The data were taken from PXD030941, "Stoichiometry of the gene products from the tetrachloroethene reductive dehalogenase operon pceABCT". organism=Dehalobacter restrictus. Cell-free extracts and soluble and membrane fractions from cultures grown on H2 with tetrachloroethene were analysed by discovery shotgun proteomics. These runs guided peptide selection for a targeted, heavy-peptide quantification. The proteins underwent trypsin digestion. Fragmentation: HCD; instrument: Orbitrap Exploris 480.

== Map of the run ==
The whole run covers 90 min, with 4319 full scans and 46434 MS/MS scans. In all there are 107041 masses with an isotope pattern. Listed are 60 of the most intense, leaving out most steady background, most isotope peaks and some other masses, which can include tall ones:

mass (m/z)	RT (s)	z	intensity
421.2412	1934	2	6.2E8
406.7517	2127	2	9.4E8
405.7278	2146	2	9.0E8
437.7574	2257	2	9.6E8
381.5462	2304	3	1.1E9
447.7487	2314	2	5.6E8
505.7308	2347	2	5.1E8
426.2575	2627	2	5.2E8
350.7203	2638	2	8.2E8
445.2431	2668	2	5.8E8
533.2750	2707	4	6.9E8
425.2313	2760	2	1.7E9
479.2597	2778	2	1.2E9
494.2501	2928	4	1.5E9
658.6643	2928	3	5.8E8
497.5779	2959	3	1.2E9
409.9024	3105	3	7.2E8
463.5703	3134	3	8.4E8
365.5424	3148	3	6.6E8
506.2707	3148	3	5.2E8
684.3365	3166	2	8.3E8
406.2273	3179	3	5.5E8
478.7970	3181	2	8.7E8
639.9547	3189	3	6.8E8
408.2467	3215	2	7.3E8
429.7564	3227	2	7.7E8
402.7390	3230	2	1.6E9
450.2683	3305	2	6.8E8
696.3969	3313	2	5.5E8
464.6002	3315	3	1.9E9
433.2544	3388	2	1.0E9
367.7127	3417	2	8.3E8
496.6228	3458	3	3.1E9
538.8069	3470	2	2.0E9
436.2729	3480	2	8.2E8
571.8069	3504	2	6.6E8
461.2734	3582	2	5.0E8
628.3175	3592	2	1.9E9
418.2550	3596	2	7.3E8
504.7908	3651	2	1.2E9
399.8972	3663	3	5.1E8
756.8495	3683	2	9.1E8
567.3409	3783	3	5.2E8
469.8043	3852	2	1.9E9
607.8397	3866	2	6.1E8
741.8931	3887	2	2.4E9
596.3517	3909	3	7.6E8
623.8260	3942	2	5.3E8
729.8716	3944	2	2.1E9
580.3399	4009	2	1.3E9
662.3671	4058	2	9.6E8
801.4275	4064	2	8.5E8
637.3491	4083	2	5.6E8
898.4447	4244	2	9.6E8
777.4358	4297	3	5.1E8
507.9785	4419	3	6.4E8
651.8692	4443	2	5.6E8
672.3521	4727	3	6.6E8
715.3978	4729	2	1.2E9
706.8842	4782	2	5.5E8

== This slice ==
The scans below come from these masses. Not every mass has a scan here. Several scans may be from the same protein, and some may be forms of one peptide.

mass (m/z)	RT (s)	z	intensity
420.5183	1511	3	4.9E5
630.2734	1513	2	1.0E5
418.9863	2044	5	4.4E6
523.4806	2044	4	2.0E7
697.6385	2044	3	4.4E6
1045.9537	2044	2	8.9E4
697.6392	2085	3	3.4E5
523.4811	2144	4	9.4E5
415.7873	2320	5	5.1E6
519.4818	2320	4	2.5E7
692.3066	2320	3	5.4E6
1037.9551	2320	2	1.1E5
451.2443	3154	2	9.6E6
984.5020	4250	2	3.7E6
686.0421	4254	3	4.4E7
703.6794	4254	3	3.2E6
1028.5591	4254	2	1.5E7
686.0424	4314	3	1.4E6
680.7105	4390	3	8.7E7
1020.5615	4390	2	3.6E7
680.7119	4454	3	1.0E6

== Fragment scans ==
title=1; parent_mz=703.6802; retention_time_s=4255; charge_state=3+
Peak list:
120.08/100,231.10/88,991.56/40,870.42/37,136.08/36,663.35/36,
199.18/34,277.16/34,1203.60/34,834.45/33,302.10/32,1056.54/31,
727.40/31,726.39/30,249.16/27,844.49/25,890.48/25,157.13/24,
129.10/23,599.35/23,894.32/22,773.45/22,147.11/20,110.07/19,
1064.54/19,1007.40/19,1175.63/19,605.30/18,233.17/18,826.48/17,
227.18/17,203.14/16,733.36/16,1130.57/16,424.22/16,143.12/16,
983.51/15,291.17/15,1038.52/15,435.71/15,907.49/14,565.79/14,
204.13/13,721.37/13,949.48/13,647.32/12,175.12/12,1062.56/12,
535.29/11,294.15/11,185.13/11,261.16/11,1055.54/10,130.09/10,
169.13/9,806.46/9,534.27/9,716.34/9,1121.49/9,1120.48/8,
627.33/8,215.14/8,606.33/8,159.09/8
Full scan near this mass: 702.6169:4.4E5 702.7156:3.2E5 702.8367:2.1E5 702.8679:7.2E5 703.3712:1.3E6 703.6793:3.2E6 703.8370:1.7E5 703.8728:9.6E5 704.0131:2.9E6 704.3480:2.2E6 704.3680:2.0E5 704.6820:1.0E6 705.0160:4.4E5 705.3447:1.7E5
Labelled peaks: y1 +K 147.11, y2 +M(+15.99) 294.15, y5 +GAL 535.29, y6 +A 606.33, y7 +G 663.35, y10 +GGI 890.48, b2 +AL 185.13, b9 894.32, b10 +I 1007.40, b11 +L 1120.48, y1-H2O 129.10, y1-NH3 130.09, y7-CH4SO 599.35, y10-CH4SO 826.48, a2 157.13, b11 13C 1121.49
What it could be:
- ALGGEQVDAILVGGIGAGALM(+15.99)K plus an iron(III) ion in place of three protons (+52.911 Da), site not determined (prob. 40%)

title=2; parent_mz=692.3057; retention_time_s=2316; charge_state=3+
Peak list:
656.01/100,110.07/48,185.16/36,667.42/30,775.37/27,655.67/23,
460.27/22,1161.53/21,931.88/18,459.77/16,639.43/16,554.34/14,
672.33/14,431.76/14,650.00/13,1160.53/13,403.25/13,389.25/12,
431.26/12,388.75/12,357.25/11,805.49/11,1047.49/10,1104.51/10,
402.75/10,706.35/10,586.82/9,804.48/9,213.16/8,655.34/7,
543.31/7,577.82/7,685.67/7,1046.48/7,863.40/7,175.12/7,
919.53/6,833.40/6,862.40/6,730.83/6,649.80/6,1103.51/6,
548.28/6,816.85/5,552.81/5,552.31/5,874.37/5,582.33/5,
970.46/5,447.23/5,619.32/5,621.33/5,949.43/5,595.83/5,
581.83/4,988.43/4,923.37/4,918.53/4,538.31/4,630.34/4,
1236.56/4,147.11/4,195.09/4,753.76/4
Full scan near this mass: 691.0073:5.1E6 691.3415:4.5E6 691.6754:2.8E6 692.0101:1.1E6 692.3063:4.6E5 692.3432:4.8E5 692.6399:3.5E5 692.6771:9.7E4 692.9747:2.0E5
Labelled peaks: y1 +K 147.11, y3 +PL 357.25, y7 833.40, y8 +H 970.46, y10 +HE 1236.56, y12^2 +SH 730.83, y14^2 +GD 816.85, y15^2 +N(+0.98) 874.37, y16^2 +D 931.88, y17^2 +I 988.43, b2 +VI 213.16, y16-NH3^2 923.37, a2 185.16, imm(H) 110.07
What it could be:
- VIDN(+0.98)GDSHHEHGMC(+57.02)QPLK (prob. 95%)

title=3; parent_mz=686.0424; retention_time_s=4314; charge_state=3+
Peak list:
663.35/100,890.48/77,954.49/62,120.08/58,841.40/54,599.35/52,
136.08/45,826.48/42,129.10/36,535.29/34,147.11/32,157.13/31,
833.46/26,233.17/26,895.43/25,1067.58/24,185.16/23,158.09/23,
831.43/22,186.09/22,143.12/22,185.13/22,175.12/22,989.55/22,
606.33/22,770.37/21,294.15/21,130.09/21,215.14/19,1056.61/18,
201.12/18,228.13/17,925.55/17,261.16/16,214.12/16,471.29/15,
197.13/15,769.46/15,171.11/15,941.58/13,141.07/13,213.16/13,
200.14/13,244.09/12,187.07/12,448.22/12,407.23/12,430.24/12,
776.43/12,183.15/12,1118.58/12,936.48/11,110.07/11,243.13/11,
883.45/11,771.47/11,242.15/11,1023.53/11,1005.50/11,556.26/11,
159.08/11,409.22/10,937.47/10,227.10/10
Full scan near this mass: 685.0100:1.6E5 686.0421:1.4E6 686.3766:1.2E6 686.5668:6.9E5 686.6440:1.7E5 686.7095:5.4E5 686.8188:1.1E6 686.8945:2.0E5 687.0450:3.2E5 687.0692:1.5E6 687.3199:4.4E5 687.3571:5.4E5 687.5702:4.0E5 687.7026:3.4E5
Labelled peaks: y1 +K 147.11, y2 +M(+15.99) 294.15, y3 +L 407.23, y5 +GA 535.29, y6 +A 606.33, y7 +G 663.35, y8 +I 776.43, y9 +G 833.46, y10 +G 890.48, y11 +V 989.55, b2 +AL 185.13, b3 +G 242.15, b8 770.37, b9 +A 841.40, b10 +I 954.49, b11 +L 1067.58, y1-H2O 129.10, y1-NH3 130.09, y5-CH4SO 471.29, y7-CH4SO 599.35, y9-CH4SO 769.46, y10-CH4SO 826.48, y11-CH4SO 925.55, b10-H2O 936.48, b10-NH3 937.47, a2 157.13, internal LG-CO 143.12, internal GE-CO 159.08, internal LG 171.11, internal LV-CO 185.16, internal GAG 186.09, internal GE 187.07, internal QV-CO 200.14, internal LV 213.16, internal VGG 214.12, internal QV 228.13, internal GGE 244.09
What it could be:
- ALGGEQVDAILVGGIGAGALM(+15.99)K (prob. 99%)

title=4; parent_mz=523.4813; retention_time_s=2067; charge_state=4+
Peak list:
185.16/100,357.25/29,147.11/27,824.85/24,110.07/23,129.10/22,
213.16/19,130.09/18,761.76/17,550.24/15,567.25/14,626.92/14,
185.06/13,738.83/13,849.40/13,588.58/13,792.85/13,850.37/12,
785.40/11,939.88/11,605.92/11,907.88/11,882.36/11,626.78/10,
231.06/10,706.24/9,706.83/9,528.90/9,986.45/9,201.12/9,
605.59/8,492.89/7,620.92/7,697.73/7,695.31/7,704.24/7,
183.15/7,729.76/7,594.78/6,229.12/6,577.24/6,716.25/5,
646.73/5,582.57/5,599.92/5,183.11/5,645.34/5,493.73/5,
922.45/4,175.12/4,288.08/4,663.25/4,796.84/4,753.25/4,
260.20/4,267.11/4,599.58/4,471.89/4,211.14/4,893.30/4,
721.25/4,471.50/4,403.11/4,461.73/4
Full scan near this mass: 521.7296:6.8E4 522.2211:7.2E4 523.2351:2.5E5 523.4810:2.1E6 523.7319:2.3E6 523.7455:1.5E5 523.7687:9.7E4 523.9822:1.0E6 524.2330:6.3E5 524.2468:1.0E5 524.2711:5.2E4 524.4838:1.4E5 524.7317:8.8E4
Compared with scan 2, the neutral mass is about 16.00 Da heavier. The peaks in common include scan 2's b2, y1 and y3. Shifted by that mass, divided by the ion's charge: that scan's y7 to 849.40, y8 to 986.45, y12^2 to 738.83, y14^2 to 824.85, y15^2 to 882.36.
Labelled peaks: y1 +K 147.11, y2 +L 260.20, y3 +P 357.25, y5 +C(+57.02)Q 645.34, y7 +GM(+15.99) 849.40, y8 +H 986.45, y8^2 493.73, y10^2 +HE 626.78, y11^2 +H 695.31, y12^2 +S 738.83, y12^3 492.89, y14^2 +GD 824.85, y14^3 550.24, y15^2 +N(+0.98) 882.36, y15^3 588.58, y16^2 +D 939.88, y16^3 626.92, b2 +VI 213.16, y1-H2O 129.10, y1-NH3 130.09, y7-CH4SO 785.40, y8-CH4SO 922.45, y8-CH4SO^2 461.73, y10-CH4SO^2 594.78, y12-CH4SO^2 706.83, y14-CH4SO^2 792.85, y15-CH4SO^2 850.37, y16-CH4SO^2 907.88, a2 185.16, internal PL-CO 183.15, internal ID-CO 201.12, internal PL 211.14, internal ID 229.12, internal DN(+0.98) 231.06, internal HE 267.11, internal DN(+0.98)G 288.08, internal DN(+0.98)GD 403.11, imm(H) 110.07
What it could be:
- VIDN(+0.98)GDSHHEHGM(+15.99)C(+57.02)QPLK (prob. 98%)

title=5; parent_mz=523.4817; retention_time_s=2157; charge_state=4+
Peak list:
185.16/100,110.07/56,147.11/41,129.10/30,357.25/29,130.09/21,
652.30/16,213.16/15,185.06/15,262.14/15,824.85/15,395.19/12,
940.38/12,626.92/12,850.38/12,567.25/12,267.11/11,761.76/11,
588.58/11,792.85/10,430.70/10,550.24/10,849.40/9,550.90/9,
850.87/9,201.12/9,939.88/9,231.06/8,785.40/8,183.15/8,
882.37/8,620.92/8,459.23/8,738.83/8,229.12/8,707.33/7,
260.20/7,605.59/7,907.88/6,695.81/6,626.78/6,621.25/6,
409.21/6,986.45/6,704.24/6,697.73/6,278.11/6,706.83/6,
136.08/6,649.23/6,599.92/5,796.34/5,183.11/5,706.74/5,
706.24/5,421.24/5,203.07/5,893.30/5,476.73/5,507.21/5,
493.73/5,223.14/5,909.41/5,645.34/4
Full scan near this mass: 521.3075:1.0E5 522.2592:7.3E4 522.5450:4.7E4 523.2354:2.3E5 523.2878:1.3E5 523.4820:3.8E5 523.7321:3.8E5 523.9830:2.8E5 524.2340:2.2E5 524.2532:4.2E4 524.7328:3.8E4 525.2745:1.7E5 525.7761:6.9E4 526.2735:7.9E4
Same precursor as scan 4, but 2 min later. Recurring here: scan 4's y10^2, y12^2, y14^2, y14^3, y15^2, y15^3, y16^2 and y16^3.
Labelled peaks: y1 +K 147.11, y2 +L 260.20, y3 +P 357.25, y5 +C(+57.02)Q 645.34, y7 +GM(+15.99) 849.40, y8 +H 986.45, y8^2 493.73, y10^2 +HE 626.78, y12^2 +SH 738.83, y13^2 +D 796.34, y14^2 +G 824.85, y14^3 550.24, y15^2 +N(+0.98) 882.37, y15^3 588.58, y16^2 +D 939.88, y16^3 626.92, b2 +VI 213.16, y1-H2O 129.10, y1-NH3 130.09, y7-CH4SO 785.40, y12-CH4SO^2 706.83, y14-CH4SO^2 792.85, y16-CH4SO^2 907.88, a2 185.16, internal DS-H2O 185.06, internal ID-CO 201.12, internal DS 203.07, internal ID 229.12, internal DN(+0.98) 231.06, internal HE 267.11, imm(H) 110.07, y12-CH4SO^2 13C 707.33, y16^2 13C 940.38
What it could be:
- VIDN(+0.98)GDSHHEHGM(+15.99)C(+57.02)QPLK (prob. 98%)

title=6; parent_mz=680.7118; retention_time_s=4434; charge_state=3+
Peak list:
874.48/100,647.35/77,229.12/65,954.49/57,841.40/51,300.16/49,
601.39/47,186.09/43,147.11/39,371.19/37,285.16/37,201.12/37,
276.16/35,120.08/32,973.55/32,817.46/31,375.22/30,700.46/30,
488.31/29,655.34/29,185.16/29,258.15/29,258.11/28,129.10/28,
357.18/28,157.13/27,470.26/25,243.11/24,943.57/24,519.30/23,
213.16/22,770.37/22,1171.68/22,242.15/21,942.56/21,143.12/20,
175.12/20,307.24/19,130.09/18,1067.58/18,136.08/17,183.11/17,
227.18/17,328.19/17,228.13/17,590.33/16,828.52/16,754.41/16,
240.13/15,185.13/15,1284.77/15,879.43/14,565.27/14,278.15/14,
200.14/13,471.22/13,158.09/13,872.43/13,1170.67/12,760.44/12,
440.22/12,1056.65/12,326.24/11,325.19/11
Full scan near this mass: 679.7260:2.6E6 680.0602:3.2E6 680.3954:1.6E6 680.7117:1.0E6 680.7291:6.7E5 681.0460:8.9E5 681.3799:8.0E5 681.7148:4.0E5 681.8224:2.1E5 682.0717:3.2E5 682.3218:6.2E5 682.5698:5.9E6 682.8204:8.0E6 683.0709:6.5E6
Relative to scan 3, the neutral mass is about 15.99 Da lighter. The peaks in common include that scan's b2, b3, b8, b9, b10, b11 and y1. Shifted by that mass: that scan's y2 to 278.15, y5 to 519.30, y6 to 590.33, y7 to 647.35, y8 to 760.44.
Labelled peaks: y1 +K 147.11, y2 +M 278.15, y5 +GAL 519.30, y6 +A 590.33, y7 +G 647.35, y8 +I 760.44, y9 +G 817.46, y10 +G 874.48, y11 +V 973.55, b2 +AL 185.13, b3 +G 242.15, b7 655.34, b8 +D 770.37, b9 +A 841.40, b10 +I 954.49, b11 +L 1067.58, y1-H2O 129.10, y1-NH3 130.09, a2 157.13, internal GAG 186.09, internal LGG 228.13, internal GGIG 285.16, internal ILV 326.24, internal EQV 357.18
What it could be:
- ALGGEQVDAILVGGIGAGALMK (prob. 99%)
Probable co-eluting peptide: LDAAVGQVLDLNQVLLVEK/3 at m/z 679.73, with b2 229.12, y2 276.16, b3 300.16, b4 371.19, y3 375.22, b5 470.26, y4 488.31, y5 601.39, y6 700.46, b8 754.41, y7 828.52, y8 942.56, y10 1170.67

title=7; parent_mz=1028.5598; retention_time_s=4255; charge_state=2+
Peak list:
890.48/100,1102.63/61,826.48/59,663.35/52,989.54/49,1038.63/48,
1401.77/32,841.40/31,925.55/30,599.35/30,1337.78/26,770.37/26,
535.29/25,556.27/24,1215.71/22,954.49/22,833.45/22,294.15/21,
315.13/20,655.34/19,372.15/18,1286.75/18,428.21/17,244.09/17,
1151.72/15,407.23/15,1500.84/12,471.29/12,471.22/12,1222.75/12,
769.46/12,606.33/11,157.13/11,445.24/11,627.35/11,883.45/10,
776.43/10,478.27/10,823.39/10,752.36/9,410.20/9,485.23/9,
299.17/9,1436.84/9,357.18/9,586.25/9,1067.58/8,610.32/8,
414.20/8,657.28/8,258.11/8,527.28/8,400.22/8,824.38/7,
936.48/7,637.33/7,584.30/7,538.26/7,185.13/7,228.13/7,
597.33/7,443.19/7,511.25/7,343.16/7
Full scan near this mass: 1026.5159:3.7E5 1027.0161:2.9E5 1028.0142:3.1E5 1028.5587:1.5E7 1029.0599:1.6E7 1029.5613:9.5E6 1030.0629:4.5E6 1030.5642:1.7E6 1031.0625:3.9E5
Same neutral mass as scan 3, in a different charge state. Shared peaks include scan 3's y3, y5, y6, y7, y8, y9, y10 and y11.
Labelled peaks: y2 +M(+15.99)K 294.15, y3 +L 407.23, y4 +A 478.27, y5 +G 535.29, y6 +A 606.33, y7 +G 663.35, y8 +I 776.43, y9 +G 833.45, y10 +G 890.48, y11 +V 989.54, y12 +L 1102.63, y13 +I 1215.71, y14 +A 1286.75, y15 +D 1401.77, y16 +V 1500.84, b2 +AL 185.13, b4 +GG 299.17, b5 +E 428.21, b6 +Q 556.27, b7 +V 655.34, b8 +D 770.37, b9 +A 841.40, b10 +I 954.49, b11 +L 1067.58, y5-CH4SO 471.29, y7-CH4SO 599.35, y9-CH4SO 769.46, y10-CH4SO 826.48, y11-CH4SO 925.55, y12-CH4SO 1038.63, y13-CH4SO 1151.72, y14-CH4SO 1222.75, y15-CH4SO 1337.78, y16-CH4SO 1436.84, b5-H2O 410.20, b6-H2O 538.26, b7-H2O 637.33, b8-H2O 752.36, b9-H2O 823.39, b9-NH3 824.38, b10-H2O 936.48, a2 157.13, a5 400.22, a7 627.35, internal QV 228.13, internal GGE 244.09, internal EQ 258.11, internal GEQ 315.13, internal QVD 343.16, internal EQV 357.18, internal GGEQ 372.15, internal GEQV 414.20
What it could be:
- ALGGEQVDAILVGGIGAGALM(+15.99)K (prob. 99%)

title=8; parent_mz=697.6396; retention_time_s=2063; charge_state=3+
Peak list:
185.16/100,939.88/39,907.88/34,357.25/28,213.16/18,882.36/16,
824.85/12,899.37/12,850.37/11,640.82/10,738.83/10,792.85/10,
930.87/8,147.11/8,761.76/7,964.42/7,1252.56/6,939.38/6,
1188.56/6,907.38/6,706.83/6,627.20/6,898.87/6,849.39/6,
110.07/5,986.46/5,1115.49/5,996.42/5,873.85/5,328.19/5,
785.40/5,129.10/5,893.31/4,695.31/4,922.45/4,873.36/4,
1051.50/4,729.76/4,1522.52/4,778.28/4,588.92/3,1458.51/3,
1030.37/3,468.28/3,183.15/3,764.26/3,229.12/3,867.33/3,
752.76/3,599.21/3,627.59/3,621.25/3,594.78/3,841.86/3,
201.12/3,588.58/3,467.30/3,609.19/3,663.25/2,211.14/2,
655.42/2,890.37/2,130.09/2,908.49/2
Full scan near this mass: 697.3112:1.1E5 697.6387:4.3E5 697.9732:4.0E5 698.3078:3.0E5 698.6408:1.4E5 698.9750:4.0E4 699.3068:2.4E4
The same neutral mass as scan 5, at another charge, but 2 min earlier. The peaks in common include scan 5's y3, y7, y8, y12^2, y14^2, y15^2, y15^3 and y16^2.
Labelled peaks: y1 +K 147.11, y3 +PL 357.25, y7 849.39, y8 +H 986.46, y9 +E 1115.49, y10 +H 1252.56, y11^2 +H 695.31, y12^2 +S 738.83, y14^2 +GD 824.85, y15^2 +N(+0.98) 882.36, y15^3 588.58, y16^2 +D 939.88, y17^2 +I 996.42, b2 +VI 213.16, b3 +D 328.19, y1-H2O 129.10, y1-NH3 130.09, y4-H2O 467.30, y4-NH3 468.28, y7-CH4SO 785.40, y8-CH4SO 922.45, y9-CH4SO 1051.50, y10-CH4SO 1188.56, y12-CH4SO^2 706.83, y14-CH4SO^2 792.85, y15-CH4SO^2 850.37, y15-H2O^2 873.36, y15-NH3^2 873.85, y16-CH4SO^2 907.88, y16-H2O^2 930.87, y17-CH4SO^2 964.42, a2 185.16, internal PL-CO 183.15, internal ID-CO 201.12, internal PL 211.14, internal ID 229.12, imm(H) 110.07, y15^3 13C 588.92
What it could be:
- VIDN(+0.98)GDSHHEHGM(+15.99)C(+57.02)QPLK (prob. 99%)

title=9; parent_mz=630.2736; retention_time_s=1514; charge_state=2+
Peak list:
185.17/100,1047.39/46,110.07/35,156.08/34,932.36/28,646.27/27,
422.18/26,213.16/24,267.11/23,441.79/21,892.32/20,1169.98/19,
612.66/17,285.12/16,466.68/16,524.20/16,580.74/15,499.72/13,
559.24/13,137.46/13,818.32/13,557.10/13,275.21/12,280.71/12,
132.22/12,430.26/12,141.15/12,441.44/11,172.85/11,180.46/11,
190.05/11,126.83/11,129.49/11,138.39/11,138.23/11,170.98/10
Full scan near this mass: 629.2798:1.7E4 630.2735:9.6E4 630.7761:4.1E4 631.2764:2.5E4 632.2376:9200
Compared with scan 2, this peptide measures about 815.36 Da lighter. Recurring here: scan 2's b2. Shifted by that mass, divided by the ion's charge: that scan's y15^2 to 466.68 (y8^2 here), y16^2 to 524.20 (y9^2 here), y17^2 to 580.74 (y10^2 here).
Labelled peaks: y1 +H 156.08, y2 +E 285.12, y3 +H 422.18, y4 +H 559.24, y5 +S 646.27, y7 +GD 818.32, y8 +N 932.36, y8^2 466.68, y9 +D 1047.39, y9^2 524.20, y10^2 +I 580.74, b2 +VI 213.16, y2-H2O 267.11, a2 185.17, imm(H) 110.07
What it could be:
- VIDNGDSHHEH (prob. 99%)

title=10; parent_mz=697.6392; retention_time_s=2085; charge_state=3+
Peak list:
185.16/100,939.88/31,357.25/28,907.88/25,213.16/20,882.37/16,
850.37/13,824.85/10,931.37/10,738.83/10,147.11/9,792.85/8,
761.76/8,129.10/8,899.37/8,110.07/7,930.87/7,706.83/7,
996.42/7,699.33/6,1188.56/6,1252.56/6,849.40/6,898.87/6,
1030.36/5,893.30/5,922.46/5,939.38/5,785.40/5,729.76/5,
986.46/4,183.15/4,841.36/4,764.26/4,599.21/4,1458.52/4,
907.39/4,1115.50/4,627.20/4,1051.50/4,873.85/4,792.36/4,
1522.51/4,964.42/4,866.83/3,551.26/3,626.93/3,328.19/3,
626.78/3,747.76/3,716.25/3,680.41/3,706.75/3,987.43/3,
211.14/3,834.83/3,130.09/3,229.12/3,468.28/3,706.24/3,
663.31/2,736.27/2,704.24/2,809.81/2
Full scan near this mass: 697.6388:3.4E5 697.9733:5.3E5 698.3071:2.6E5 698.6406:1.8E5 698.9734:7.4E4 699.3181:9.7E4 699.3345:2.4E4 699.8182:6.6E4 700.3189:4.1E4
Same neutral mass as scan 4, at another charge and at about the same time. Shared peaks include scan 4's y3, y7, y8, y10^2, y12^2, y14^2, y15^2 and y16^2.
Labelled peaks: y1 +K 147.11, y3 +PL 357.25, y7 849.40, y8 +H 986.46, y9 +E 1115.50, y10 +H 1252.56, y10^2 626.78, y12^2 +SH 738.83, y14^2 +GD 824.85, y15^2 +N(+0.98) 882.37, y16^2 +D 939.88, y17^2 +I 996.42, b2 +VI 213.16, b3 +D 328.19, y1-H2O 129.10, y1-NH3 130.09, y4-NH3 468.28, y7-CH4SO 785.40, y8-CH4SO 922.46, y9-CH4SO 1051.50, y10-CH4SO 1188.56, y12-CH4SO^2 706.83, y14-CH4SO^2 792.85, y15-CH4SO^2 850.37, y15-NH3^2 873.85, y16-CH4SO^2 907.88, y16-H2O^2 930.87, y16-NH3^2 931.37, y17-CH4SO^2 964.42, a2 185.16, internal PL-CO 183.15, internal PL 211.14, internal ID 229.12, imm(H) 110.07
What it could be:
- VIDN(+0.98)GDSHHEHGM(+15.99)C(+57.02)QPLK (prob. 99%)

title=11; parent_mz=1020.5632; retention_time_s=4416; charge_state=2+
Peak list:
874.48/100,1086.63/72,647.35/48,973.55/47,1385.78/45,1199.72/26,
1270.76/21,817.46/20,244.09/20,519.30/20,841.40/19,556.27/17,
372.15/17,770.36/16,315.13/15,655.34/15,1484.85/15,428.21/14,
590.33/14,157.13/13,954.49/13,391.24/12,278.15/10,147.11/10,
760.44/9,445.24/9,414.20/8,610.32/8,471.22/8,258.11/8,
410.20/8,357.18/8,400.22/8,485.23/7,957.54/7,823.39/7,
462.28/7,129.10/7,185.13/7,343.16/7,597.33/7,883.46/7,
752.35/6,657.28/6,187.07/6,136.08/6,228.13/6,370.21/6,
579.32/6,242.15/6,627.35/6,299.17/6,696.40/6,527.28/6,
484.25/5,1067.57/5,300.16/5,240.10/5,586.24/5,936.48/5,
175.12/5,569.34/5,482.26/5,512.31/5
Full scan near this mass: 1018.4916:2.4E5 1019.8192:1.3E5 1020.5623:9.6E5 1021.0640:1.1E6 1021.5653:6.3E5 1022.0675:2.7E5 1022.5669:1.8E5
The same neutral mass as scan 6, in a different charge state and at about the same time. Shared peaks include scan 6's y2, y5, y6, y7, y8, y9, y10 and y11.
Labelled peaks: y1 +K 147.11, y2 +M 278.15, y3 +L 391.24, y4 +A 462.28, y5 +G 519.30, y6 +A 590.33, y7 +G 647.35, y8 +I 760.44, y9 +G 817.46, y10 +G 874.48, y11 +V 973.55, y12 +L 1086.63, y13 +I 1199.72, y14 +A 1270.76, y15 +D 1385.78, y16 +V 1484.85, b2 +AL 185.13, b3 +G 242.15, b4 +G 299.17, b5 +E 428.21, b6 +Q 556.27, b7 +V 655.34, b8 +D 770.36, b9 +A 841.40, b10 +I 954.49, b11 +L 1067.57, y1-H2O 129.10, b5-H2O 410.20, b8-H2O 752.35, b9-H2O 823.39, b10-H2O 936.48, a2 157.13, a5 400.22, a7 627.35, internal GE 187.07, internal QV 228.13, internal EQ-H2O 240.10, internal GGE 244.09, internal EQ 258.11, internal DAI 300.16, internal GEQ 315.13, internal QVD 343.16, internal EQV 357.18, internal GGEQ 372.15, internal GEQV 414.20
What it could be:
- ALGGEQVDAILVGGIGAGALMK (prob. 99%)

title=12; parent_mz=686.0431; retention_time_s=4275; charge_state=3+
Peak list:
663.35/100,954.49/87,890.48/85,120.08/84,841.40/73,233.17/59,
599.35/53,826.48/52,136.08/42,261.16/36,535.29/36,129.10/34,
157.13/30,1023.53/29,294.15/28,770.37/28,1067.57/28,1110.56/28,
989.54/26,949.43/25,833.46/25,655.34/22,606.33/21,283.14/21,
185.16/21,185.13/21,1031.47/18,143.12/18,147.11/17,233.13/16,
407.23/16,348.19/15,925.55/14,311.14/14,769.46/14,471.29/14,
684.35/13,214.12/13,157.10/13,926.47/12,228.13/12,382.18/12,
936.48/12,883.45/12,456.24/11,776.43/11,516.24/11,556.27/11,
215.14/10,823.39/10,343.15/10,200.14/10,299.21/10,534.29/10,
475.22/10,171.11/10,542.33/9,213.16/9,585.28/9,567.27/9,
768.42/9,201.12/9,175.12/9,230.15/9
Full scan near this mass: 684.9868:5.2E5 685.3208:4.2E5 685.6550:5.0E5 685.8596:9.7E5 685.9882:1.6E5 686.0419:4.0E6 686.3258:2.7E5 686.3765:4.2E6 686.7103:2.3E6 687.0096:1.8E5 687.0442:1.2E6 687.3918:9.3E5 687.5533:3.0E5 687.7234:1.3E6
Same precursor as scan 3. The peaks in common include scan 3's y3, y5, y6, y7, y8, y9, y10 and y11.
Labelled peaks: y1 +K 147.11, y2 +M(+15.99) 294.15, y3 +L 407.23, y5 +GA 535.29, y6 +A 606.33, y7 +G 663.35, y8 +I 776.43, y9 +G 833.46, y10 +G 890.48, y11 +V 989.54, b2 +AL 185.13, b6 556.27, b7 +V 655.34, b8 +D 770.37, b9 +A 841.40, b10 +I 954.49, b11 +L 1067.57, y1-H2O 129.10, y2-CH4SO 230.15, y5-CH4SO 471.29, y6-CH4SO 542.33, y7-CH4SO 599.35, y9-CH4SO 769.46, y10-CH4SO 826.48, y11-CH4SO 925.55, b9-H2O 823.39, b10-H2O 936.48, a2 157.13, internal LG-CO 143.12, internal VG 157.10, internal LG 171.11, internal LV-CO 185.16, internal QV-CO 200.14, internal LV 213.16, internal VGG 214.12, internal QV 228.13
What it could be:
- ALGGEQVDAILVGGIGAGALM(+15.99)K (prob. 99%)

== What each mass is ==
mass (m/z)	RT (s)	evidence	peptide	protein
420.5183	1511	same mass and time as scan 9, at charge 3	VIDNGDSHHEH	Diguanylate cyclase (A0A857DJ63)
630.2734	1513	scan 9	VIDNGDSHHEH	Diguanylate cyclase (A0A857DJ63)
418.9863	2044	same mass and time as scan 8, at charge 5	VIDN(+0.98)GDSHHEHGM(+15.99)C(+57.02)QPLK	Diguanylate cyclase (A0A857DJ63)
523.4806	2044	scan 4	VIDN(+0.98)GDSHHEHGM(+15.99)C(+57.02)QPLK	Diguanylate cyclase (A0A857DJ63)
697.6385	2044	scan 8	VIDN(+0.98)GDSHHEHGM(+15.99)C(+57.02)QPLK	Diguanylate cyclase (A0A857DJ63)
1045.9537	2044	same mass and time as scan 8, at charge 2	VIDN(+0.98)GDSHHEHGM(+15.99)C(+57.02)QPLK	Diguanylate cyclase (A0A857DJ63)
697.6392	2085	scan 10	VIDN(+0.98)GDSHHEHGM(+15.99)C(+57.02)QPLK	Diguanylate cyclase (A0A857DJ63)
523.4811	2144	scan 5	VIDN(+0.98)GDSHHEHGM(+15.99)C(+57.02)QPLK	Diguanylate cyclase (A0A857DJ63)
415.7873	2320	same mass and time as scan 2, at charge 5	VIDN(+0.98)GDSHHEHGMC(+57.02)QPLK	Diguanylate cyclase (A0A857DJ63)
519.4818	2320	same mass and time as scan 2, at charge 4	VIDN(+0.98)GDSHHEHGMC(+57.02)QPLK	Diguanylate cyclase (A0A857DJ63)
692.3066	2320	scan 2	VIDN(+0.98)GDSHHEHGMC(+57.02)QPLK	Diguanylate cyclase (A0A857DJ63)
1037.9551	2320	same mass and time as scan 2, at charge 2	VIDN(+0.98)GDSHHEHGMC(+57.02)QPLK	Diguanylate cyclase (A0A857DJ63)
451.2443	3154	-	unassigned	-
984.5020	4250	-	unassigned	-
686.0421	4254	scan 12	ALGGEQVDAILVGGIGAGALM(+15.99)K	Diguanylate cyclase (A0A857DJ63)
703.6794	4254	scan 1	ALGGEQVDAILVGGIGAGALM(+15.99)K and an iron(III) ion in place of three protons (+52.911 Da), position not fixed by the fragments (only a guess)	Diguanylate cyclase (A0A857DJ63), if the peptide is right
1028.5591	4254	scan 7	ALGGEQVDAILVGGIGAGALM(+15.99)K	Diguanylate cyclase (A0A857DJ63)
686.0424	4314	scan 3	ALGGEQVDAILVGGIGAGALM(+15.99)K	Diguanylate cyclase (A0A857DJ63)
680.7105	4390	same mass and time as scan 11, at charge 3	ALGGEQVDAILVGGIGAGALMK	Diguanylate cyclase (A0A857DJ63)
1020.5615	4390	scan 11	ALGGEQVDAILVGGIGAGALMK	Diguanylate cyclase (A0A857DJ63)
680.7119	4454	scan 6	ALGGEQVDAILVGGIGAGALMK	Diguanylate cyclase (A0A857DJ63)

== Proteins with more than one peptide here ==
- Scans 2, 3, 4, 5, 6, 7, 8, 9, 10, 11 and 12: 3 peptides of Diguanylate cyclase (GQ588_12120, A0A857DJ63). These scans cover residues 39-78 of its 121 residues. Scan 1 may belong here too.